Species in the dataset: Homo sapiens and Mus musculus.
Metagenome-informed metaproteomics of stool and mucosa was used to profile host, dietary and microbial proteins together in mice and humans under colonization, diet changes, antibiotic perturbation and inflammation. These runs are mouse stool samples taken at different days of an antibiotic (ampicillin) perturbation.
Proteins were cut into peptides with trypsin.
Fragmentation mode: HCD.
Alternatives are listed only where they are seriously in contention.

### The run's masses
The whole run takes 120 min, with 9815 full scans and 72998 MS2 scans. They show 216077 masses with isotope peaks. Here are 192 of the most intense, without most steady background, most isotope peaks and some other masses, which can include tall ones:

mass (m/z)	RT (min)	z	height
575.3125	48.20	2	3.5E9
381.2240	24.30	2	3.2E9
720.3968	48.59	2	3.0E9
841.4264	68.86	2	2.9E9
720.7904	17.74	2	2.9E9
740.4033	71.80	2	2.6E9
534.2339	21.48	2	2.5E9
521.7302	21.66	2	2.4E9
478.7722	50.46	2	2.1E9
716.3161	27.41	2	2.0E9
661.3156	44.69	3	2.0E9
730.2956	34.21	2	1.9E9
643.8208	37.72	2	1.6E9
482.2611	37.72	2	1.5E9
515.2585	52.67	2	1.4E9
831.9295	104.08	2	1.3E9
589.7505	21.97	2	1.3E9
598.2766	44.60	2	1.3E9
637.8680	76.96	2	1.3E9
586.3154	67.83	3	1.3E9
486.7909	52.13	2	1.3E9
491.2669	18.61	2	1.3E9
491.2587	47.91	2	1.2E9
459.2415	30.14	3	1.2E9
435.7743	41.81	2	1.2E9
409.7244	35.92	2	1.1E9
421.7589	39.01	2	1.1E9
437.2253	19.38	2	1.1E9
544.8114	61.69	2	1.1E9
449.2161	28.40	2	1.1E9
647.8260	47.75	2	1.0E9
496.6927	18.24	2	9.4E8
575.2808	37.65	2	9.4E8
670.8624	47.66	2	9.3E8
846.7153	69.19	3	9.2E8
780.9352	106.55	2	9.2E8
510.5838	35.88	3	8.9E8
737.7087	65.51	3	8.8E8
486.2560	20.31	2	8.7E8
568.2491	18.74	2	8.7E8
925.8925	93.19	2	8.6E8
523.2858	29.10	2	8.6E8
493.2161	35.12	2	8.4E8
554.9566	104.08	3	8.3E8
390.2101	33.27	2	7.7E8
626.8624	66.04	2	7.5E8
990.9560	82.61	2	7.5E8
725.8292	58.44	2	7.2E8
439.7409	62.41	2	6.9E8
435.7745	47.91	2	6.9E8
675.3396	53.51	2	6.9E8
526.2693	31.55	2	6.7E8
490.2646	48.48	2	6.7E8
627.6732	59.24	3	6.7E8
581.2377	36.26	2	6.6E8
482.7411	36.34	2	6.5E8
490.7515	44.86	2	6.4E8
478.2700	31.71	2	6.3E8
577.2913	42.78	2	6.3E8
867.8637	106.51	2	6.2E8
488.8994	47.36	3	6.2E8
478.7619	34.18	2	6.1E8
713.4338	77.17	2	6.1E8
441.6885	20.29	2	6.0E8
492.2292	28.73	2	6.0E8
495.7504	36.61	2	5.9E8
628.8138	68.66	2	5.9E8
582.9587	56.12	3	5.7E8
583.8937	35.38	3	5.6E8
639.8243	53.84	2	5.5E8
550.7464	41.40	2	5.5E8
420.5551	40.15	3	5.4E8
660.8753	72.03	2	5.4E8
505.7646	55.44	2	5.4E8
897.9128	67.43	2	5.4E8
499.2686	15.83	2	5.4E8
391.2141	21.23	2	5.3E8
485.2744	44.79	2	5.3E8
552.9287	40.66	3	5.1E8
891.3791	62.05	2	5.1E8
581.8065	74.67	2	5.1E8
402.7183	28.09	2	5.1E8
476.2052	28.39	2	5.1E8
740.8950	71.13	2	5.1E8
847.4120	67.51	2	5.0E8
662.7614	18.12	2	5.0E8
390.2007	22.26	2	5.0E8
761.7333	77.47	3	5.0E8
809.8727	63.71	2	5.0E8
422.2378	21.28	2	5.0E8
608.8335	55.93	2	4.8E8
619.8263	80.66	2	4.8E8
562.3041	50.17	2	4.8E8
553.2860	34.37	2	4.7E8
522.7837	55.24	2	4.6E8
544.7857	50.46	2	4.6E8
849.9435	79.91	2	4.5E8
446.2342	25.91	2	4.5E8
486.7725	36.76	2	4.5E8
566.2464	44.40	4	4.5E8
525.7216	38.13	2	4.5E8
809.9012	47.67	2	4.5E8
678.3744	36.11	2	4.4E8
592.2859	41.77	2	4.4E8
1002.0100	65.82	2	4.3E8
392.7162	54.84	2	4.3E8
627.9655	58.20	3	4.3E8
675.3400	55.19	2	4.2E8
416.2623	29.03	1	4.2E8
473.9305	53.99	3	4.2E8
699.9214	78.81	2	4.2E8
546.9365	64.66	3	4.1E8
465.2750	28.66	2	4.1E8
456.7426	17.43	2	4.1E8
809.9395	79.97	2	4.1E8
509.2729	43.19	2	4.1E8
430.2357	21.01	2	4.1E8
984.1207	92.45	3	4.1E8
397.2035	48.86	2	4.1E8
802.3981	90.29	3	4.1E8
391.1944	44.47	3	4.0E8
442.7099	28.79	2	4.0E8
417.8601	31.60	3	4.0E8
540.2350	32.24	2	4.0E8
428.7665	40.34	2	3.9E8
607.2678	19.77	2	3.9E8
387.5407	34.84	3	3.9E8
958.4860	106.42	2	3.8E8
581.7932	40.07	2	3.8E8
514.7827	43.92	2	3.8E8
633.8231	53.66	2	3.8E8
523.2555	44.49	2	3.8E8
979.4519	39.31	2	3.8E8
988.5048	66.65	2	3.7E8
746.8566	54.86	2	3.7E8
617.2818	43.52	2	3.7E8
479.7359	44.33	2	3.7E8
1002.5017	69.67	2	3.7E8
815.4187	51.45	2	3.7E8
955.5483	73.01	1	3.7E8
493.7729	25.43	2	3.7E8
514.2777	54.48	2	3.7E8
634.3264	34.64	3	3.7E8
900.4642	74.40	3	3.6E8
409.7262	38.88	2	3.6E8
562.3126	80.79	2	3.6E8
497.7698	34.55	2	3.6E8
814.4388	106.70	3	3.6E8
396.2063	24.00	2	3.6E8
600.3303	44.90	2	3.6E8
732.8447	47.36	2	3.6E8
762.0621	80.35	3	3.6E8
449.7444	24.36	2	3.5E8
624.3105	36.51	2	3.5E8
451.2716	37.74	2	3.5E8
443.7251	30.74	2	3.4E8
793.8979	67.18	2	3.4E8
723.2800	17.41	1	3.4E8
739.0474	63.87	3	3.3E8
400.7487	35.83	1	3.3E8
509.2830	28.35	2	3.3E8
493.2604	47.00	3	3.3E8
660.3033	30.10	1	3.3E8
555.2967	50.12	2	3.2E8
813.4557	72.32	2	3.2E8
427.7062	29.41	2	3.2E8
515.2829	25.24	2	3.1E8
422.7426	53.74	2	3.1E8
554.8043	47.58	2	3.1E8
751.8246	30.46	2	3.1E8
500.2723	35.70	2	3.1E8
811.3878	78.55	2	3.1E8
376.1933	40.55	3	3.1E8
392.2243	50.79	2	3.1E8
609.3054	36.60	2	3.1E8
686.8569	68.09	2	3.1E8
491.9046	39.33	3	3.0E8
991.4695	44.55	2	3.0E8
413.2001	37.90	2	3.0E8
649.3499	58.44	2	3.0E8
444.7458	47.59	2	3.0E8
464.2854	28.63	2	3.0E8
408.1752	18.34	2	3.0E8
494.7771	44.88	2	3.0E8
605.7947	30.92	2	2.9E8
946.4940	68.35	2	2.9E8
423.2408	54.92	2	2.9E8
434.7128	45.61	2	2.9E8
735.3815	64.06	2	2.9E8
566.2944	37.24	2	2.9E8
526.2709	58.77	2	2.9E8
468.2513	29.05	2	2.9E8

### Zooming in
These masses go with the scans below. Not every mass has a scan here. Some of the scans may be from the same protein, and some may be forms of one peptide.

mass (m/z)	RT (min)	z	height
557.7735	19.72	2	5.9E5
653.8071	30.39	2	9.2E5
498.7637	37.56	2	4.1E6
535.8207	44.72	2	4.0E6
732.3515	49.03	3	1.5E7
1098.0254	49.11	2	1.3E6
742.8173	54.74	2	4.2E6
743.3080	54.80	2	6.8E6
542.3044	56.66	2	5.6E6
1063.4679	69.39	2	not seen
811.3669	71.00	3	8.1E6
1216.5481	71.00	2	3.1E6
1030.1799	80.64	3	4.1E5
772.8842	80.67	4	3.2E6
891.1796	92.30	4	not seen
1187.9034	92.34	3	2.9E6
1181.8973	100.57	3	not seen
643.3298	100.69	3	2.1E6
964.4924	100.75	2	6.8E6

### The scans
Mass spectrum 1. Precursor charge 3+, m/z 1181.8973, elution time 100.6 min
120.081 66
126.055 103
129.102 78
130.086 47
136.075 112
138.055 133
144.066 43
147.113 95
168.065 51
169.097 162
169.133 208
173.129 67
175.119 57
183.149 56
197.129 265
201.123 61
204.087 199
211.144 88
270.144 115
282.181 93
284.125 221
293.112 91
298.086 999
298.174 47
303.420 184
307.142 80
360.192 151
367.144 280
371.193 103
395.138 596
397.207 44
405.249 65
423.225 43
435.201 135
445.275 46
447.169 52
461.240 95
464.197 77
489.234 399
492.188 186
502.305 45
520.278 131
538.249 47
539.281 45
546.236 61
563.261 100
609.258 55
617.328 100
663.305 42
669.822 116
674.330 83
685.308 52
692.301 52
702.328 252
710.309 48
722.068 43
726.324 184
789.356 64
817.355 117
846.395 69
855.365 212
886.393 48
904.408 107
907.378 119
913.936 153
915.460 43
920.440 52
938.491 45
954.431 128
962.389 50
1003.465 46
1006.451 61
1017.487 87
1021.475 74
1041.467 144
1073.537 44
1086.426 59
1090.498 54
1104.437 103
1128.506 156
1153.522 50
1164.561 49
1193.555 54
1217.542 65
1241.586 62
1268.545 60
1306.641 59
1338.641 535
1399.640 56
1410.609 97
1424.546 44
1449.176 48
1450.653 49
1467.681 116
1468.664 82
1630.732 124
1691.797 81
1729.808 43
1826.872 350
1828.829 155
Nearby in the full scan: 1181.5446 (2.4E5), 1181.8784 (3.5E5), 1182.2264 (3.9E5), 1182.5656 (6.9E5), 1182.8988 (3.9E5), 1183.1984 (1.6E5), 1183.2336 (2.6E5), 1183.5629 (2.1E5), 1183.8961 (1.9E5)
Ranked matches: {"C[Pyro-carbamidomethyl]GPPPPIDNGDITSLSLPVYEPLSSVEYQC[Carbamidomethyl]QK": 0.70}
Protein: Complement factor H (Cfh, P06909, Mus musculus), if the peptide is right
Annotation: 129.102 y1-H2O; 130.086 y1-NH3; 136.075 immonium Y; 147.113 y1; 169.133 PV-CO internal; 173.129 SL-CO internal; 183.149 PI-CO internal; 197.129 PV internal; 201.123 SL internal; 211.144 PI internal; 293.112 YE internal; 298.086 b3; 298.174 SLP internal; 360.192 PVY internal; 367.144 a4; 395.138 b4; 405.249 PPPI internal; 423.225 PPID internal; 435.201 y3; 464.197 a5; 489.234 PVYE internal; 492.188 b5; 502.305 PPPPI internal; 520.278 PPPID internal; 546.236 y4-NH3; 563.261 y4; 617.328 PPPPID internal; 669.822 y11^2; 674.330 a7; 702.328 b7; 726.324 y5; 789.356 a8; 817.355 b8; 855.365 y6; 913.936 y15^2; 954.431 y7; 1041.467 y8; 1086.426 b11-NH3; 1128.506 y9; 1241.586 y10; 1338.641 y11; 1450.653 y12-NH3; 1467.681 y12; 1630.732 y13; 1729.808 y14; 1826.872 y15

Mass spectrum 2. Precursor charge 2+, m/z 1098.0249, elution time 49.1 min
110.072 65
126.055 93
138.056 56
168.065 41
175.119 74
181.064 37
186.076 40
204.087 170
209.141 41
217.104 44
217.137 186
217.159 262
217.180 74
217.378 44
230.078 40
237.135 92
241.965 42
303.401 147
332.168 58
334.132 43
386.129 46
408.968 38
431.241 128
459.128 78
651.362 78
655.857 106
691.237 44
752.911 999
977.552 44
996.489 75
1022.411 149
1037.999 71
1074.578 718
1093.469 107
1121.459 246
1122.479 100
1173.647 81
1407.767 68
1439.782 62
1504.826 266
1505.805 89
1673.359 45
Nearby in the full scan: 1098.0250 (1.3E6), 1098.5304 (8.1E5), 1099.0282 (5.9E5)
Ranked matches: {"DNSC[Carbamidomethyl]VDPPHVPN[HexNAc]ATIVTR": 0.30}
Protein: Complement factor H (Cfh, P06909, Mus musculus), if the peptide is right
Annotation: 110.072 immonium H; 175.119 y1; 209.141 HV-CO internal; 230.078 b2; 237.135 HV internal; 431.241 PPHV internal; 459.128 b4-H2O; 655.857 y10^2; 691.237 b6; 752.911 y12^2; 1022.411 b9; 1074.578 y8; 1093.469 a10; 1121.459 b10; 1173.647 y9; 1407.767 y11; 1504.826 y12

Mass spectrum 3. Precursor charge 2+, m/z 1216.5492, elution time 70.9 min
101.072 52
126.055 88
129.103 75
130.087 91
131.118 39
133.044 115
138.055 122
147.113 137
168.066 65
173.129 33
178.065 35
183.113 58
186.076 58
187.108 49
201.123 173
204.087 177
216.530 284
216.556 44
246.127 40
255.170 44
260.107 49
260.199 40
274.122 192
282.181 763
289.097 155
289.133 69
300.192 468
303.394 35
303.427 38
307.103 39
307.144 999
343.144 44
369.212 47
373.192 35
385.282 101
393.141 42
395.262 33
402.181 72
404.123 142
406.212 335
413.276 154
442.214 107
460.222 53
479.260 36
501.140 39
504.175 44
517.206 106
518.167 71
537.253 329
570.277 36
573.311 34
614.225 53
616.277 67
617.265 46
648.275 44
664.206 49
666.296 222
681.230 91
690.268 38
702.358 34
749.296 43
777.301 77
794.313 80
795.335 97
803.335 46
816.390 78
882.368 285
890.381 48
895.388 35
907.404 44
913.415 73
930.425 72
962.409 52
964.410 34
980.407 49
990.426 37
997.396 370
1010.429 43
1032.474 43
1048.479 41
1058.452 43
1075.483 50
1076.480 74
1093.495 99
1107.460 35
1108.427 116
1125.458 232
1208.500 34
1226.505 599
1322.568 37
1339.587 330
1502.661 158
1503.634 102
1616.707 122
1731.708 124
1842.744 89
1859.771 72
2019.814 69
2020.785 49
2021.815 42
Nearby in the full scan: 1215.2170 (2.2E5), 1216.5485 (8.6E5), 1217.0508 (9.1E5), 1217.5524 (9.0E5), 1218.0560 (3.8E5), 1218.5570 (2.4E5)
Ranked matches: {"LSVLC[Carbamidomethyl]QDNYLTQDSEEMVC[Carbamidomethyl]K": 0.99}
Protein: Complement factor H (Cfh, P06909, Mus musculus)
Annotation: 101.072 immonium Q; 129.103 y1-H2O; 130.087 y1-NH3; 133.044 immonium C(cam); 147.113 y1; 173.129 a2; 183.113 b2-H2O; 187.108 SV internal; 201.123 b2; 246.127 LC[Carbamidomethyl]-CO internal; 260.107 VC[Carbamidomethyl] internal; 274.122 LC[Carbamidomethyl] internal; 282.181 b3-H2O; 289.097 C[Carbamidomethyl]Q internal; 289.133 y2-H2O; 300.192 b3; 307.144 y2; 373.192 VLC[Carbamidomethyl] internal; 385.282 a4; 393.141 DNY internal; 395.262 b4-H2O; 402.181 LC[Carbamidomethyl]Q internal; 404.123 C[Carbamidomethyl]QD internal; 406.212 y3; 413.276 b4; 460.222 SVLC[Carbamidomethyl] internal; 517.206 LC[Carbamidomethyl]QD internal; 518.167 C[Carbamidomethyl]QDN internal; 537.253 y4; 573.311 b5; 666.296 y5; 795.335 y6; 816.390 b7; 882.368 y7; 913.415 b8-NH3; 930.425 b8; 997.396 y8; 1075.483 b9-H2O; 1076.480 b9-NH3; 1093.495 b9; 1108.427 y9-NH3; 1125.458 y9; 1208.500 y10-H2O; 1226.505 y10; 1322.568 y11-NH3; 1339.587 y11; 1502.661 y12; 1616.707 y13; 1731.708 y14; 1842.744 y15-NH3; 1859.771 y15; 2019.814 y16

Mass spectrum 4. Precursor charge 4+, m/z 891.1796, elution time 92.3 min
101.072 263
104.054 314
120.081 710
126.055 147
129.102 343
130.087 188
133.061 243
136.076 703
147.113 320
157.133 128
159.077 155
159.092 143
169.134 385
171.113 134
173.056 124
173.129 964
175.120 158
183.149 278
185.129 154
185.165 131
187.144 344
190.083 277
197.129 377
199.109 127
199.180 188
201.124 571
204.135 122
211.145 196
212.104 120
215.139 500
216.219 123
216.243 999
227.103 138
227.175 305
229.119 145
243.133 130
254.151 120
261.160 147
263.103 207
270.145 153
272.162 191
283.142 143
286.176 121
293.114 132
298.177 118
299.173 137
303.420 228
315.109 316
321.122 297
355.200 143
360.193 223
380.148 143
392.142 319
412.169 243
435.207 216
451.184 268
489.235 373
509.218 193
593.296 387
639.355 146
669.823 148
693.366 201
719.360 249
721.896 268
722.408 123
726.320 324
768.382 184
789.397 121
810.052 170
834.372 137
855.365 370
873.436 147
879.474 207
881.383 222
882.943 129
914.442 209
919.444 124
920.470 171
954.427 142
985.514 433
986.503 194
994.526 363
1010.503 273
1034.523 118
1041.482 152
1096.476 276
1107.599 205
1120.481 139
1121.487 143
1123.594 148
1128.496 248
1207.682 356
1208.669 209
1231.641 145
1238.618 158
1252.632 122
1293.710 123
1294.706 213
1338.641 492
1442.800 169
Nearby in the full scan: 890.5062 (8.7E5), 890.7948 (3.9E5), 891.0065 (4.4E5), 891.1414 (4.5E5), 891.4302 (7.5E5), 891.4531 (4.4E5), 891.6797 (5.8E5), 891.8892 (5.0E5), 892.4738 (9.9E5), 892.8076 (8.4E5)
Ranked matches: {"C[Carbamidomethyl]GPPPPIDNGDITSLSLPVYEPLSSVEYQC[Carbamidomethyl]QK as its M+1 isotope": 0.65, "C[Carbamidomethyl]GPPPPIDN[Deamidated]GDITSLSLPVYEPLSSVEYQC[Carbamidomethyl]QK": 0.25}
The extra dalton could be deamidation or an isotope peak.
Protein: Complement factor H (Cfh, P06909, Mus musculus)
Annotation, assuming the first: 101.072 immonium Q; 129.102 y1-H2O; 130.087 y1-NH3; 136.076 immonium Y; 147.113 y1; 315.109 b3; 412.169 b4; 435.207 y3; 509.218 b5; 669.823 y11^2; 719.360 b7; 726.320 y5; 834.372 b8; 855.365 y6; 954.427 y7; 1041.482 y8; 1120.481 b11; 1121.487 b11 M+1; 1128.496 y9; 1338.641 y11

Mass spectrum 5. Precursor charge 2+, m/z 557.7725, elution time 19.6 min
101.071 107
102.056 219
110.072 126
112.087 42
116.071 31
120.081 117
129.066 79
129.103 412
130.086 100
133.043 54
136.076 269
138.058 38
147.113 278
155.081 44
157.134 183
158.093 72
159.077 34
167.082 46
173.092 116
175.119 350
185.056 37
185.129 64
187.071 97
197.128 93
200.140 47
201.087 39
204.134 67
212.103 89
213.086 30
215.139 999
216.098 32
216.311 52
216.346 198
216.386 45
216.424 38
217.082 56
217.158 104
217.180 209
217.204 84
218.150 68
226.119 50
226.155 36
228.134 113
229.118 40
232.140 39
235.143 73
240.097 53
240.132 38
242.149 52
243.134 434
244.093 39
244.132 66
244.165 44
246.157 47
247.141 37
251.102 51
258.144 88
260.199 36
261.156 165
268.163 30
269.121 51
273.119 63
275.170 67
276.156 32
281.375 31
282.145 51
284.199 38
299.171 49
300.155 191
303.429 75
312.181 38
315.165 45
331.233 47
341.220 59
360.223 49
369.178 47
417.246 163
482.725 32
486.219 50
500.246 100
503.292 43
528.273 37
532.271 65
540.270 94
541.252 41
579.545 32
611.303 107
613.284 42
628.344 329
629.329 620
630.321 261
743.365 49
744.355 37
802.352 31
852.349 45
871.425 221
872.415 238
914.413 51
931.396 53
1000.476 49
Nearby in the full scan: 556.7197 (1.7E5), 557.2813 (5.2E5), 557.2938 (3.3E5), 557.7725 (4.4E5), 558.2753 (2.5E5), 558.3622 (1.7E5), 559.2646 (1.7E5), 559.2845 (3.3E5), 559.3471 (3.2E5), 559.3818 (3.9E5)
Ranked matches: not identified

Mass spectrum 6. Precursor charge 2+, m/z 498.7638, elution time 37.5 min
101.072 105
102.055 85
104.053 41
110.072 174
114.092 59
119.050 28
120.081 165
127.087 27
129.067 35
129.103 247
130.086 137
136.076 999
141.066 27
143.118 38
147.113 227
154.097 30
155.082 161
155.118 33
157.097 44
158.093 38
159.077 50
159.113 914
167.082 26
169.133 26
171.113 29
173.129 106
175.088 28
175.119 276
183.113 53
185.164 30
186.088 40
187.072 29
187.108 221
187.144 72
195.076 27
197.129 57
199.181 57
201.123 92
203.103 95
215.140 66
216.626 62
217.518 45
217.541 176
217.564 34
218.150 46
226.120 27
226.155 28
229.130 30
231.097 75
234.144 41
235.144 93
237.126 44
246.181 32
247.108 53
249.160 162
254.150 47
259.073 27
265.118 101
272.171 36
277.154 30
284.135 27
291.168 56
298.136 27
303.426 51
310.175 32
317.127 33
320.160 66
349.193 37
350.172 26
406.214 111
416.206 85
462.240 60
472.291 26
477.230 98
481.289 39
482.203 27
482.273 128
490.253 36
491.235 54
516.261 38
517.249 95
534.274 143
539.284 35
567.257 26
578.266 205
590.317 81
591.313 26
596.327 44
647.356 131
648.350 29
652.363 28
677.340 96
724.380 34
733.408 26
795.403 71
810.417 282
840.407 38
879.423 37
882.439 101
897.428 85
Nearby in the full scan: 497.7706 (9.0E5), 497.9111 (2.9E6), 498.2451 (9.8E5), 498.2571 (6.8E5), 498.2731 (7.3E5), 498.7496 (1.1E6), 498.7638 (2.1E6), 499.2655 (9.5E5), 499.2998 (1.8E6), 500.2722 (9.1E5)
Ranked matches: {"SVYIQGMAK": 0.99}
Protein: Galectin-4 (Lgals4, Q8K419, Mus musculus)
Annotation: 101.072 immonium Q; 104.053 immonium M; 129.103 y1-H2O; 130.086 y1-NH3; 136.076 immonium Y; 147.113 y1; 158.093 QG-CO internal; 159.113 a2; 186.088 QG internal; 187.108 b2; 201.123 y2-NH3; 218.150 y2; 249.160 YI-CO internal; 277.154 YI internal; 317.127 QGM internal; 349.193 y3; 350.172 b3; 406.214 y4; 490.253 prec-NH3^2; 517.249 y5-NH3; 534.274 y5; 591.313 b5; 647.356 y6; 810.417 y7

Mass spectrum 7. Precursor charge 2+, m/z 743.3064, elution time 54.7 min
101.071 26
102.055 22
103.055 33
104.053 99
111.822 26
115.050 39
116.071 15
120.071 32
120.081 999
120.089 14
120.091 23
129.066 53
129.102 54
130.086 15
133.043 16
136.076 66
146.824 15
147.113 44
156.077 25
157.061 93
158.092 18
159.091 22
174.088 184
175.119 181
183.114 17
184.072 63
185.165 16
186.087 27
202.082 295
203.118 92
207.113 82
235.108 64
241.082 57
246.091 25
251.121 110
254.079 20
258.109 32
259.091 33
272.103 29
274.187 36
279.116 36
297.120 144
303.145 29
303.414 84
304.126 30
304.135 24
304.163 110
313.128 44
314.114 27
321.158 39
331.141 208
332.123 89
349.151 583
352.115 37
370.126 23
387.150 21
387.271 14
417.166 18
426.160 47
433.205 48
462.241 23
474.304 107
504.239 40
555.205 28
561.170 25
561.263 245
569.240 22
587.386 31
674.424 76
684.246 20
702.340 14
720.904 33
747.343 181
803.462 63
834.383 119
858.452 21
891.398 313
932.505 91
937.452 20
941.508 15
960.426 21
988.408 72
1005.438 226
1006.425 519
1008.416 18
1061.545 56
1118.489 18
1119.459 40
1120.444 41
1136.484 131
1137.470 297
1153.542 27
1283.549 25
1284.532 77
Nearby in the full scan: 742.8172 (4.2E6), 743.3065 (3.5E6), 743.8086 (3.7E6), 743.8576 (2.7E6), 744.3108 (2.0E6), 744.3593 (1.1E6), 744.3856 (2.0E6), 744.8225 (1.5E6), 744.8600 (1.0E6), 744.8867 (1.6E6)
Ranked matches: {"NSFMN[Deamidated]GSWGAEER": 0.99}
Protein: Galectin-4 (Lgals4, Q8K419, Mus musculus)
Annotation: 101.071 GA-CO internal; 102.055 immonium E; 104.053 immonium M; 120.081 immonium F; 129.066 GA internal; 158.092 y1-NH3; 159.091 immonium W; 174.088 a2; 175.119 y1; 184.072 b2-H2O; 202.082 b2; 207.113 SF-CO internal; 235.108 SF internal; 241.082 EE-H2O internal; 251.121 FM-CO internal; 258.109 GAE internal; 259.091 EE internal; 279.116 FM internal; 304.163 y2; 321.158 a3; 331.141 b3-H2O; 332.123 b3-NH3; 349.151 b3; 387.150 GAEE internal; 433.205 y3; 504.239 y4; 561.263 y5; 569.240 y10^2; 747.343 y6; 834.383 y7; 891.398 y8; 988.408 y9-H2O; 1006.425 y9; 1119.459 y10-H2O; 1120.444 y10-NH3; 1137.470 y10; 1284.532 y11

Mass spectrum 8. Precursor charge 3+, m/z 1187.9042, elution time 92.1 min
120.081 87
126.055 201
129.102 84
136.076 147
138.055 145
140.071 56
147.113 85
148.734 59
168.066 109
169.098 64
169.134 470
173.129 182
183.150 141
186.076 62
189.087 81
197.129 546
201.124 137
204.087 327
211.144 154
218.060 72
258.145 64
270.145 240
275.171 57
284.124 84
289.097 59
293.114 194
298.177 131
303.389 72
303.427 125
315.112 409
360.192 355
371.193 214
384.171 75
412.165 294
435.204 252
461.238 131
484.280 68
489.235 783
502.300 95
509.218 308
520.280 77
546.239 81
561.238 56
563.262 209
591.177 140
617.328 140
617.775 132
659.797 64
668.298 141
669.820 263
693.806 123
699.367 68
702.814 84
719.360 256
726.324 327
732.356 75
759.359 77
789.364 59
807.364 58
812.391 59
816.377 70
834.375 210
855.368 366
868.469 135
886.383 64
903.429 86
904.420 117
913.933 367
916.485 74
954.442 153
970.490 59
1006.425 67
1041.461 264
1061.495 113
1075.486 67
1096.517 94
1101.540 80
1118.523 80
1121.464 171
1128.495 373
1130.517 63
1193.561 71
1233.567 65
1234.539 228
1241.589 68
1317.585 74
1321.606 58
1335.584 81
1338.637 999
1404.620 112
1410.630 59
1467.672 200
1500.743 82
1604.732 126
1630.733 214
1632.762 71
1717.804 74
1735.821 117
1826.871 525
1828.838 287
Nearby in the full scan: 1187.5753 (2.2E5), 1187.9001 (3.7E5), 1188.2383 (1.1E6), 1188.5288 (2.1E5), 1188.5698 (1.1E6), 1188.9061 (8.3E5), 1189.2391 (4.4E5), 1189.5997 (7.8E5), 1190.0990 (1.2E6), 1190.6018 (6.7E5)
Ranked matches: {"C[Carbamidomethyl]GPPPPIDN[Deamidated]GDITSLSLPVYEPLSSVEYQC[Carbamidomethyl]QK": 0.95}
Protein: Complement factor H (Cfh, P06909, Mus musculus)
Annotation: 129.102 y1-H2O; 136.076 immonium Y; 147.113 y1; 169.134 PV-CO internal; 173.129 SL-CO internal; 183.150 PI-CO internal; 189.087 TS internal; 197.129 PV internal; 201.124 SL internal; 211.144 PI internal; 218.060 b2; 258.145 y2-NH3; 275.171 y2; 289.097 QC[Carbamidomethyl] internal; 293.114 YE internal; 298.177 SLP internal; 315.112 b3; 360.192 PVY internal; 384.171 a4; 412.165 b4; 435.204 y3; 484.280 PLSSV internal; 489.235 PVYE internal; 502.300 PPPPI internal; 509.218 b5; 520.280 PPPID internal; 546.239 y4-NH3; 563.262 y4; 617.328 PPPPID internal; 669.820 y11^2; 699.367 PVYEPL internal; 719.360 b7; 726.324 y5; 807.364 y13-NH3^2; 816.377 b8-H2O; 834.375 b8; 855.368 y6; 913.933 y15^2; 954.442 y7; 970.490 y16^2; 1006.425 b10; 1041.461 y8; 1121.464 b11; 1128.495 y9; 1234.539 b12; 1241.589 y10; 1317.585 b13-H2O; 1321.606 y11-NH3; 1335.584 b13; 1338.637 y11; 1404.620 b14-H2O; 1467.672 y12; 1604.732 b16-H2O; 1630.733 y13; 1717.804 b17-H2O; 1735.821 b17; 1826.871 y15

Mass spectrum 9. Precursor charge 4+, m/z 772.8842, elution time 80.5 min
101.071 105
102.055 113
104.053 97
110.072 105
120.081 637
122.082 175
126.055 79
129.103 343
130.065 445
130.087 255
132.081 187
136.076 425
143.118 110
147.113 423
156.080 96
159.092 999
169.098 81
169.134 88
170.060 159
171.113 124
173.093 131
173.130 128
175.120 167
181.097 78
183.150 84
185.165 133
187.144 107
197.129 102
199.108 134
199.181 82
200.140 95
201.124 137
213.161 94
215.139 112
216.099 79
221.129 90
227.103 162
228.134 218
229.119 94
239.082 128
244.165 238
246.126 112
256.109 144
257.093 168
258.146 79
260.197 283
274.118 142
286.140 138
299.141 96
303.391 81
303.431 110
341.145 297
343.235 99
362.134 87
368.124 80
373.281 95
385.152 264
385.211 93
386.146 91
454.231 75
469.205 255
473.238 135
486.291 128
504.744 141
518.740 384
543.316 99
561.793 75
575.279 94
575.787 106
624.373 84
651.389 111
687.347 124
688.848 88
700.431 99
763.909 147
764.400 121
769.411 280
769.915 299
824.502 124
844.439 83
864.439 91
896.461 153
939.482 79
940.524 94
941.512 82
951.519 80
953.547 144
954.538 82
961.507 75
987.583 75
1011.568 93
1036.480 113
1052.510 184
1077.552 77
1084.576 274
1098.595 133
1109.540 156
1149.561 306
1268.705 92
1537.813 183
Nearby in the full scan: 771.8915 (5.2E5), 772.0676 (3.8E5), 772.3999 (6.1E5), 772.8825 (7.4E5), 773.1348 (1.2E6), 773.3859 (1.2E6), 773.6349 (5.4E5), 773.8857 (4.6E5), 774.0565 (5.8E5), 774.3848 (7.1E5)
Ranked matches: {"WSEPPTC[Carbamidomethyl]LHAC[Carbamidomethyl]VIPENIMESHNIILK": 0.90}
Protein: Complement factor H (Cfh, P06909, Mus musculus)
Annotation: 102.055 immonium E; 104.053 immonium M; 110.072 immonium H; 129.103 y1-H2O; 130.087 y1-NH3; 147.113 y1; 159.092 immonium W; 187.144 y3^2; 246.126 a2; 256.109 b2-H2O; 260.197 y2; 274.118 b2; 341.145 PEN internal; 373.281 y3; 385.152 b3-H2O; 454.231 IPEN internal; 769.411 y13^2; 769.915 y13^2 M+1; 824.502 y7; 953.547 y8; 1084.576 y9; 1537.813 y13

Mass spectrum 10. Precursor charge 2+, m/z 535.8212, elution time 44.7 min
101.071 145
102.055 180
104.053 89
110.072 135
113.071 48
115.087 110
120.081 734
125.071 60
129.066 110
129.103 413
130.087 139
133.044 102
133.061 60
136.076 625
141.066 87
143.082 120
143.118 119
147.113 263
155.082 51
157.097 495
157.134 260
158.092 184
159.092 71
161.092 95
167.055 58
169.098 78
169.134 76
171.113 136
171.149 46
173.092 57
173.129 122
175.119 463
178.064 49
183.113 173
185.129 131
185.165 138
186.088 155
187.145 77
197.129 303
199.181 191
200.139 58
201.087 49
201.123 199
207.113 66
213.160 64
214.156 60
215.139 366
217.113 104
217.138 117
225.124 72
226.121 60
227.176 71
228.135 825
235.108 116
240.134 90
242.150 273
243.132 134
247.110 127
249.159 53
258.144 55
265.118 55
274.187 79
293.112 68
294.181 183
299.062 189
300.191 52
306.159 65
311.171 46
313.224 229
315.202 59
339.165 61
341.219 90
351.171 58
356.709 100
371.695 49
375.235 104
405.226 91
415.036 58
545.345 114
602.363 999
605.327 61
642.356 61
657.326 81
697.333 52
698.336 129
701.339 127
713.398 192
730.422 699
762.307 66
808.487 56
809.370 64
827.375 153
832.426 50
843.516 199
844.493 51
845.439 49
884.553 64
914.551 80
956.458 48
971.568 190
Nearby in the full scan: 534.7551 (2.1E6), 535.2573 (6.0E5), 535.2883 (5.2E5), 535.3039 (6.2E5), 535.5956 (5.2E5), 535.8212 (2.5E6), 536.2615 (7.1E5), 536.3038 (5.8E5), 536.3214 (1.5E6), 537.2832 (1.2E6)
Ranked matches: {"VGALQGGLTVR": 0.99}
Protein: Galectin-4 (Lgals4, Q8K419, Mus musculus)
Annotation: 101.071 immonium Q; 129.103 a2; 157.097 b2; 158.092 y1-NH3; 175.119 y1; 200.139 a3; 228.135 b3; 242.150 GAL internal; 274.187 y2; 313.224 a4; 341.219 b4; 356.709 y7-H2O^2; 375.235 y3; 545.345 y5; 602.363 y6; 713.398 y7-NH3; 730.422 y7; 843.516 y8; 914.551 y9; 971.568 y10

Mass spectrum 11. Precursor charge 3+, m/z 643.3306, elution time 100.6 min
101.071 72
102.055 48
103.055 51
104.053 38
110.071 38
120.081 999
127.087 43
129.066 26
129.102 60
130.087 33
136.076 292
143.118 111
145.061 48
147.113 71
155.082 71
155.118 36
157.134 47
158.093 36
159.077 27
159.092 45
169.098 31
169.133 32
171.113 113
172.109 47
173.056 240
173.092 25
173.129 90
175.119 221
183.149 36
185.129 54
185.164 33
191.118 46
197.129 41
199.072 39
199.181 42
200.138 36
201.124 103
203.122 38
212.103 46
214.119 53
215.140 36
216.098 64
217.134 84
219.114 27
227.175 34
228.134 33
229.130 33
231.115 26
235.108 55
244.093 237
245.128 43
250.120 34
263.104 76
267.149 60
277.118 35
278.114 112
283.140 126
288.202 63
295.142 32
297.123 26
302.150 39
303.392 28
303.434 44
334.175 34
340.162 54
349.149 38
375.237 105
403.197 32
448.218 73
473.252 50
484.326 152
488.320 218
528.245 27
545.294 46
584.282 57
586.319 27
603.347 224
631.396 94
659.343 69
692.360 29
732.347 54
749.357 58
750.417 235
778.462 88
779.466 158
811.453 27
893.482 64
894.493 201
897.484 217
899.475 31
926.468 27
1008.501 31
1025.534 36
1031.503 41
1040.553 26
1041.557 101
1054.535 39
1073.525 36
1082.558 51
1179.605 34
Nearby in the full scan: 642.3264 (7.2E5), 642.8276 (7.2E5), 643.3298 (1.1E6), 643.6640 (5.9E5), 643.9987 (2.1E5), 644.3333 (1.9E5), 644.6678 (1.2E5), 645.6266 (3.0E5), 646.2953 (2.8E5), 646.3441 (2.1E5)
Ranked matches: {"VAYNPFGPGQFFDLSIR": 0.99}
Protein: Galectin-4 (Lgals4, Q8K419, Mus musculus) (or a close relative)
Annotation: 101.071 immonium Q; 120.081 immonium F; 127.087 GP-CO internal; 136.076 immonium Y; 143.118 a2; 155.082 GP internal; 158.093 y1-NH3; 171.113 b2; 173.129 LS-CO internal; 175.119 y1; 201.124 LS internal; 212.103 NP internal; 217.134 PF-CO internal; 235.108 AY internal; 245.128 PF internal; 250.120 YN-CO internal; 263.104 FD internal; 267.149 FF-CO internal; 278.114 YN internal; 283.140 PGQ internal; 288.202 y2; 295.142 FF internal; 302.150 PFG internal; 334.175 b3; 340.162 GPGQ internal; 349.149 AYN internal; 375.237 y3; 448.218 b4; 488.320 y4; 528.245 b5-NH3; 584.282 PFGPGQ internal; 586.319 y5-NH3; 603.347 y5; 692.360 y12^2; 732.347 b7-NH3; 749.357 b7; 750.417 y6; 897.484 y7; 1008.501 y8-NH3; 1025.534 y8; 1031.503 b10; 1082.558 y9; 1179.605 y10
Likely co-fragmented peptide: DGAFDFFPVLR [z=2] - 173.056 b2; 244.093 b3; 484.326 y4; 631.396 y5; 778.462 y6; 1040.553 y8

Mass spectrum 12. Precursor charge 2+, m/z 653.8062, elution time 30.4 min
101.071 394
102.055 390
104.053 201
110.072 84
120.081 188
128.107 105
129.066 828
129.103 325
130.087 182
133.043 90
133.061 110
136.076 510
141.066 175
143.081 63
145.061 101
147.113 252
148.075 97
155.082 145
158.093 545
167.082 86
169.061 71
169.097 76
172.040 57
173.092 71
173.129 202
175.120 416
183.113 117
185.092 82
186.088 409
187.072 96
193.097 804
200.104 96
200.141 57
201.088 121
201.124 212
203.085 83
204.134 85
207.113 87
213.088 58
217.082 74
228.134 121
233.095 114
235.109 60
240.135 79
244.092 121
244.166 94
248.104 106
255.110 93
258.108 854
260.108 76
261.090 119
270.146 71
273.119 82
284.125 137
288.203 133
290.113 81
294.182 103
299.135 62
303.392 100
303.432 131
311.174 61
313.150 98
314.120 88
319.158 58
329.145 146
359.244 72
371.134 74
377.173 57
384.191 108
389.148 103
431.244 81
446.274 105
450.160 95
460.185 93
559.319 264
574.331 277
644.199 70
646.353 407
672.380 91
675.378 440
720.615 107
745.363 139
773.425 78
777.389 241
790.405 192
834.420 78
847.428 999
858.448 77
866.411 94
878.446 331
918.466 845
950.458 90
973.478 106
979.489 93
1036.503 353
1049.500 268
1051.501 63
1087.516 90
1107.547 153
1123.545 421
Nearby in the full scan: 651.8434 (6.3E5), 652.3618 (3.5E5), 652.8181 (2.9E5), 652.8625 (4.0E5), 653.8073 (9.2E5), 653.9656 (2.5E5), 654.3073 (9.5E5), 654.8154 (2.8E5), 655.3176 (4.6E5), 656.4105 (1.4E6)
Ranked matches: unidentified

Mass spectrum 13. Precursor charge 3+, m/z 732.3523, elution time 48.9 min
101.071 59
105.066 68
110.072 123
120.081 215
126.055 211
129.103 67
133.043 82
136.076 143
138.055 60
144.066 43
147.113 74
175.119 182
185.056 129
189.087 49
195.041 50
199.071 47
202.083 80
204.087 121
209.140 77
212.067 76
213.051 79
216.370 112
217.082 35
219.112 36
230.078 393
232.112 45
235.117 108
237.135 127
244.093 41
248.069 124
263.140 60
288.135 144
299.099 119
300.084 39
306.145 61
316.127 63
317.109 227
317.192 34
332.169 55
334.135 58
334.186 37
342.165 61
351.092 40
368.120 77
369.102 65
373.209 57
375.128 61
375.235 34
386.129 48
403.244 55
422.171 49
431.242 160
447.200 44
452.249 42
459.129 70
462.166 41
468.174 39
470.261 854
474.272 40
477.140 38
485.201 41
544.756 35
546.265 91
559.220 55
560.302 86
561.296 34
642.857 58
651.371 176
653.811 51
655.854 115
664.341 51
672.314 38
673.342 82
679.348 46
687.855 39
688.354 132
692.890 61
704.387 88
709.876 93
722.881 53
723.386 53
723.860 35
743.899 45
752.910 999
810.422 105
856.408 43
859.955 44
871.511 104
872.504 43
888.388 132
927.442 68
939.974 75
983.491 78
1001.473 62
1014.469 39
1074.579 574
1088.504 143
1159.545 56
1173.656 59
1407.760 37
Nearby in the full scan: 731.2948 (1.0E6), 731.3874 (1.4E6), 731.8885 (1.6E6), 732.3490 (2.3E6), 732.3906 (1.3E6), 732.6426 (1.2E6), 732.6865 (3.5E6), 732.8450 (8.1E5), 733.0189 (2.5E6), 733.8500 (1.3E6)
Ranked matches: {"DNSC[Carbamidomethyl]VDPPHVPN[HexNAc]ATIVTR": 0.75, "DNSC[Carbamidomethyl]VDPPHVPNAT[HexNAc]IVTR": 0.05}
Positional isomers that this scan does not fully resolve.
Protein: Complement factor H (Cfh, P06909, Mus musculus)
Annotation, assuming the first: 110.072 immonium H; 133.043 immonium C(cam); 175.119 y1; 202.083 a2; 212.067 b2-H2O; 213.051 b2-NH3; 230.078 b2; 299.099 b3-H2O; 300.084 b3-NH3; 317.109 b3; 334.186 PHV internal; 375.235 y3; 431.242 PPHV internal; 447.200 DPPH internal; 459.129 b4-H2O; 462.166 SC[Carbamidomethyl]VD internal; 477.140 b4; 655.854 y10^2; 704.387 y11^2; 743.899 y12-H2O^2; 752.910 y12^2; 810.422 y13^2; 859.955 y14^2; 939.974 y15^2; 983.491 y16^2; 1074.579 y8; 1173.656 y9; 1407.760 y11

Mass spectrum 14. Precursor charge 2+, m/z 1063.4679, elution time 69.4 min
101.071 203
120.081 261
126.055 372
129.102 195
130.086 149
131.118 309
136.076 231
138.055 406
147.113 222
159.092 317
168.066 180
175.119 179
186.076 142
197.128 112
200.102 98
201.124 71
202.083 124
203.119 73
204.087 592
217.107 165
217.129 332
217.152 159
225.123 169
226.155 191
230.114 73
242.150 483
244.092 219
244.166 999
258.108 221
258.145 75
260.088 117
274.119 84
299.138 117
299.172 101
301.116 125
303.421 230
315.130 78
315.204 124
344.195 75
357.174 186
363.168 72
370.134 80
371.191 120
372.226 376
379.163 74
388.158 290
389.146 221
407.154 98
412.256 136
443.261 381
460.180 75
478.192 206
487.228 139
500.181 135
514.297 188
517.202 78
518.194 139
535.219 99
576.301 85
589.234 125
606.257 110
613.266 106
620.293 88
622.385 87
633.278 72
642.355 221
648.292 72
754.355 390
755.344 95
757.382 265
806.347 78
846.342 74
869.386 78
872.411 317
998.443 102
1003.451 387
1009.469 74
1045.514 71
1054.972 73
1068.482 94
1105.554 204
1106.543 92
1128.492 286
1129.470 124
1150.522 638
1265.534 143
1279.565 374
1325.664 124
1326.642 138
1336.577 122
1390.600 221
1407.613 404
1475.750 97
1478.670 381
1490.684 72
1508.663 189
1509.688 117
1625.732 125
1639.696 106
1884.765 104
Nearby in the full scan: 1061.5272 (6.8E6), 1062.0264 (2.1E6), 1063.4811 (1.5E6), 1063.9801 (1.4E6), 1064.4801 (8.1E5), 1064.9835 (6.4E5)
Ranked matches: {"SNWVMTAAHC[Carbamidomethyl]VDSPMTYR": 0.99}
Protein: Chymotrypsin-like elastase family member 1 (Cela1, Q91X79, Mus musculus)
Annotation: 136.076 immonium Y; 159.092 immonium W; 175.119 y1; 202.083 b2; 388.158 b3; 487.228 b4; 633.278 y10^2; 754.355 y6; 869.386 y7; 998.443 b9; 1054.972 prec-NH3^2; 1128.492 y9; 1265.534 y10; 1336.577 y11; 1390.600 y12-NH3; 1407.613 y12; 1508.663 y13; 1639.696 y14

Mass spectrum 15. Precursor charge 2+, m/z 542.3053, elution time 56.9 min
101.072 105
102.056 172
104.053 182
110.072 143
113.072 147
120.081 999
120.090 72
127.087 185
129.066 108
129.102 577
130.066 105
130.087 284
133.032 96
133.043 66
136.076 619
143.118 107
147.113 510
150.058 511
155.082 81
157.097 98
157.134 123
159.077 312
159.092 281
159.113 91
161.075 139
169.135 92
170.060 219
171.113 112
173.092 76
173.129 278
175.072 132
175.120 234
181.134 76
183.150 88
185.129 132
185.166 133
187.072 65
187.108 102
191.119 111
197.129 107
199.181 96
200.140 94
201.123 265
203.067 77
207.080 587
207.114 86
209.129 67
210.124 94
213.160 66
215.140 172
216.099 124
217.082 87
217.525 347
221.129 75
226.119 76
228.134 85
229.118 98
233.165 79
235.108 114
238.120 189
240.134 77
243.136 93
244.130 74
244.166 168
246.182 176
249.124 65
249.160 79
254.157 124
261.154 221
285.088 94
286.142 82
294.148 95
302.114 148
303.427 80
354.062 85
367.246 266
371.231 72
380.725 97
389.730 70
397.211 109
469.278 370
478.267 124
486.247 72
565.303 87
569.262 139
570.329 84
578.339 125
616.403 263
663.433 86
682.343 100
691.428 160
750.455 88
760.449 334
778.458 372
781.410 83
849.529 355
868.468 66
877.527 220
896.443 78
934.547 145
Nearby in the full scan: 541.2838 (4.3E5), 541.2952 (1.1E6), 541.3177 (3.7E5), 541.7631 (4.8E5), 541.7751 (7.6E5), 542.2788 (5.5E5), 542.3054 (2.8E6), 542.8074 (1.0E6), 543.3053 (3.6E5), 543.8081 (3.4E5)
Ranked matches: {"RPIPGGLSVGM": 0.99}
Protein: Galectin-4 (Lgals4, Q8K419, Mus musculus) (or a close relative)
Annotation: 104.053 immonium M; 150.058 y1; 207.080 y2; 367.246 b3; 380.725 b8-H2O^2; 389.730 b8^2; 578.339 b6; 663.433 a7; 691.428 b7; 760.449 b8-H2O; 778.458 b8; 849.529 a9; 877.527 b9; 934.547 b10

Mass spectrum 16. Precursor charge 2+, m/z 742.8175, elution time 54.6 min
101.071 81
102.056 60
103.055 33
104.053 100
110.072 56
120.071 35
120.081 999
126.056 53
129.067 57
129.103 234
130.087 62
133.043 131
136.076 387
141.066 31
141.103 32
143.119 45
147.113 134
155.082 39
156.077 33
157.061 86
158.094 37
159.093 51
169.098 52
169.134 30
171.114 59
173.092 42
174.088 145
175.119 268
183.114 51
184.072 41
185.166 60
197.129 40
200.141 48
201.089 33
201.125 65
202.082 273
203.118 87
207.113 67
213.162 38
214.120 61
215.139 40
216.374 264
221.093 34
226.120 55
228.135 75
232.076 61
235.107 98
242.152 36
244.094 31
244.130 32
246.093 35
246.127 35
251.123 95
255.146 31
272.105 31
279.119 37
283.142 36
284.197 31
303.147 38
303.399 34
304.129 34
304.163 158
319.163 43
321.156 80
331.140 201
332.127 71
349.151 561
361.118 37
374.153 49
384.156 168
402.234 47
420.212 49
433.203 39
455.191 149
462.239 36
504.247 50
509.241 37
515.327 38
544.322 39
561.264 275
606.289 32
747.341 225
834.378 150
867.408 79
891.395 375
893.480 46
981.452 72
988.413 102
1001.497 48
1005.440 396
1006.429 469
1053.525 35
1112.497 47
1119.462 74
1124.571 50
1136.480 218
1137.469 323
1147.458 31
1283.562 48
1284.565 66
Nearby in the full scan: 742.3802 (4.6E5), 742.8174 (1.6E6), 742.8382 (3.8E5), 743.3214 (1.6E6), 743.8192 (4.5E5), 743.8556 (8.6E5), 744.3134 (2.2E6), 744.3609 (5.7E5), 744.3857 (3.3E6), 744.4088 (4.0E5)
Against scan 7, this peptide measures about 0.98 Da lighter. Recurring here: that scan's y1, y2, y3, y4, y5, y6, y7 and y8. Moved by the same mass: that scan's y9 to 1005.440, y10 to 1136.480, y11 to 1283.562.
Ranked matches: {"NSFMNGSWGAEER": 0.99}
Protein: Galectin-4 (Lgals4, Q8K419, Mus musculus)
Annotation: 101.071 GA-CO internal; 102.056 immonium E; 104.053 immonium M; 120.081 immonium F; 129.067 GA internal; 158.094 y1-NH3; 159.093 immonium W; 173.092 AE-CO internal; 174.088 a2; 175.119 y1; 184.072 b2-H2O; 201.089 AE internal; 202.082 b2; 207.113 SF-CO internal; 235.107 SF internal; 246.093 MN internal; 251.123 FM-CO internal; 279.119 FM internal; 304.163 y2; 321.156 a3; 331.140 b3-H2O; 332.127 b3-NH3; 349.151 b3; 433.203 y3; 504.247 y4; 561.264 y5; 747.341 y6; 834.378 y7; 891.395 y8; 988.413 y9-NH3; 1005.440 y9; 1119.462 y10-NH3; 1136.480 y10; 1283.562 y11; 1284.565 y11 M+1

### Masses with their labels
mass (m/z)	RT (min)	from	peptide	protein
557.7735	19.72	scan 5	unknown	-
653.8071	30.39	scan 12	unknown	-
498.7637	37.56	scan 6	SVYIQGMAK	Lgals4
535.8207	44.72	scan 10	VGALQGGLTVR	Lgals4
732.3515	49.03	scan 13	DNSC[Carbamidomethyl]VDPPHVPN[HexNAc]ATIVTR (site uncertain)	Cfh
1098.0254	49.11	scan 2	DNSC[Carbamidomethyl]VDPPHVPN[HexNAc]ATIVTR (only a guess)	Cfh, if the peptide is right
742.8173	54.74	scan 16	NSFMNGSWGAEER	Lgals4
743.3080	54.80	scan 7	NSFMN[Deamidated]GSWGAEER	Lgals4
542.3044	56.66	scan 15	RPIPGGLSVGM	Lgals4 (or a close relative)
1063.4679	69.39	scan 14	SNWVMTAAHC[Carbamidomethyl]VDSPMTYR	Cela1
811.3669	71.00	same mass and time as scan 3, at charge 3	LSVLC[Carbamidomethyl]QDNYLTQDSEEMVC[Carbamidomethyl]K	Cfh
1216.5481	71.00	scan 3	LSVLC[Carbamidomethyl]QDNYLTQDSEEMVC[Carbamidomethyl]K	Cfh
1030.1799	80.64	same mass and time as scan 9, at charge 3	WSEPPTC[Carbamidomethyl]LHAC[Carbamidomethyl]VIPENIMESHNIILK	Cfh
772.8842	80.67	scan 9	WSEPPTC[Carbamidomethyl]LHAC[Carbamidomethyl]VIPENIMESHNIILK	Cfh
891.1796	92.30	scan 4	C[Carbamidomethyl]GPPPPIDNGDITSLSLPVYEPLSSVEYQC[Carbamidomethyl]QK as its M+1 isotope (uncertain)	Cfh
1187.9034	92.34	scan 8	C[Carbamidomethyl]GPPPPIDN[Deamidated]GDITSLSLPVYEPLSSVEYQC[Carbamidomethyl]QK	Cfh
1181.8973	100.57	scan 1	C[Pyro-carbamidomethyl]GPPPPIDNGDITSLSLPVYEPLSSVEYQC[Carbamidomethyl]QK (uncertain)	Cfh, if the peptide is right
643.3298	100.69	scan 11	VAYNPFGPGQFFDLSIR	Lgals4 (or a close relative)
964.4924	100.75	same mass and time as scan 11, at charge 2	VAYNPFGPGQFFDLSIR	Lgals4 (or a close relative)

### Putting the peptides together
- Scans 3, 4, 8, 9 and 13: 4 peptides of Complement factor H (Cfh, P06909, Mus musculus). These scans cover residues 832-851, 1050-1067, 1114-1145 and 1162-1187 of its 1234 residues. Scans 1 and 2 may belong here too.
- Scans 6, 7, 10, 11, 15 and 16: 5 peptides of Galectin-4 (Lgals4, Q8K419, Mus musculus). These scans cover residues 21-40, 199-209, 252-264 and 266-282 of its 326 residues. 2 of the peptides could also come from a close relative.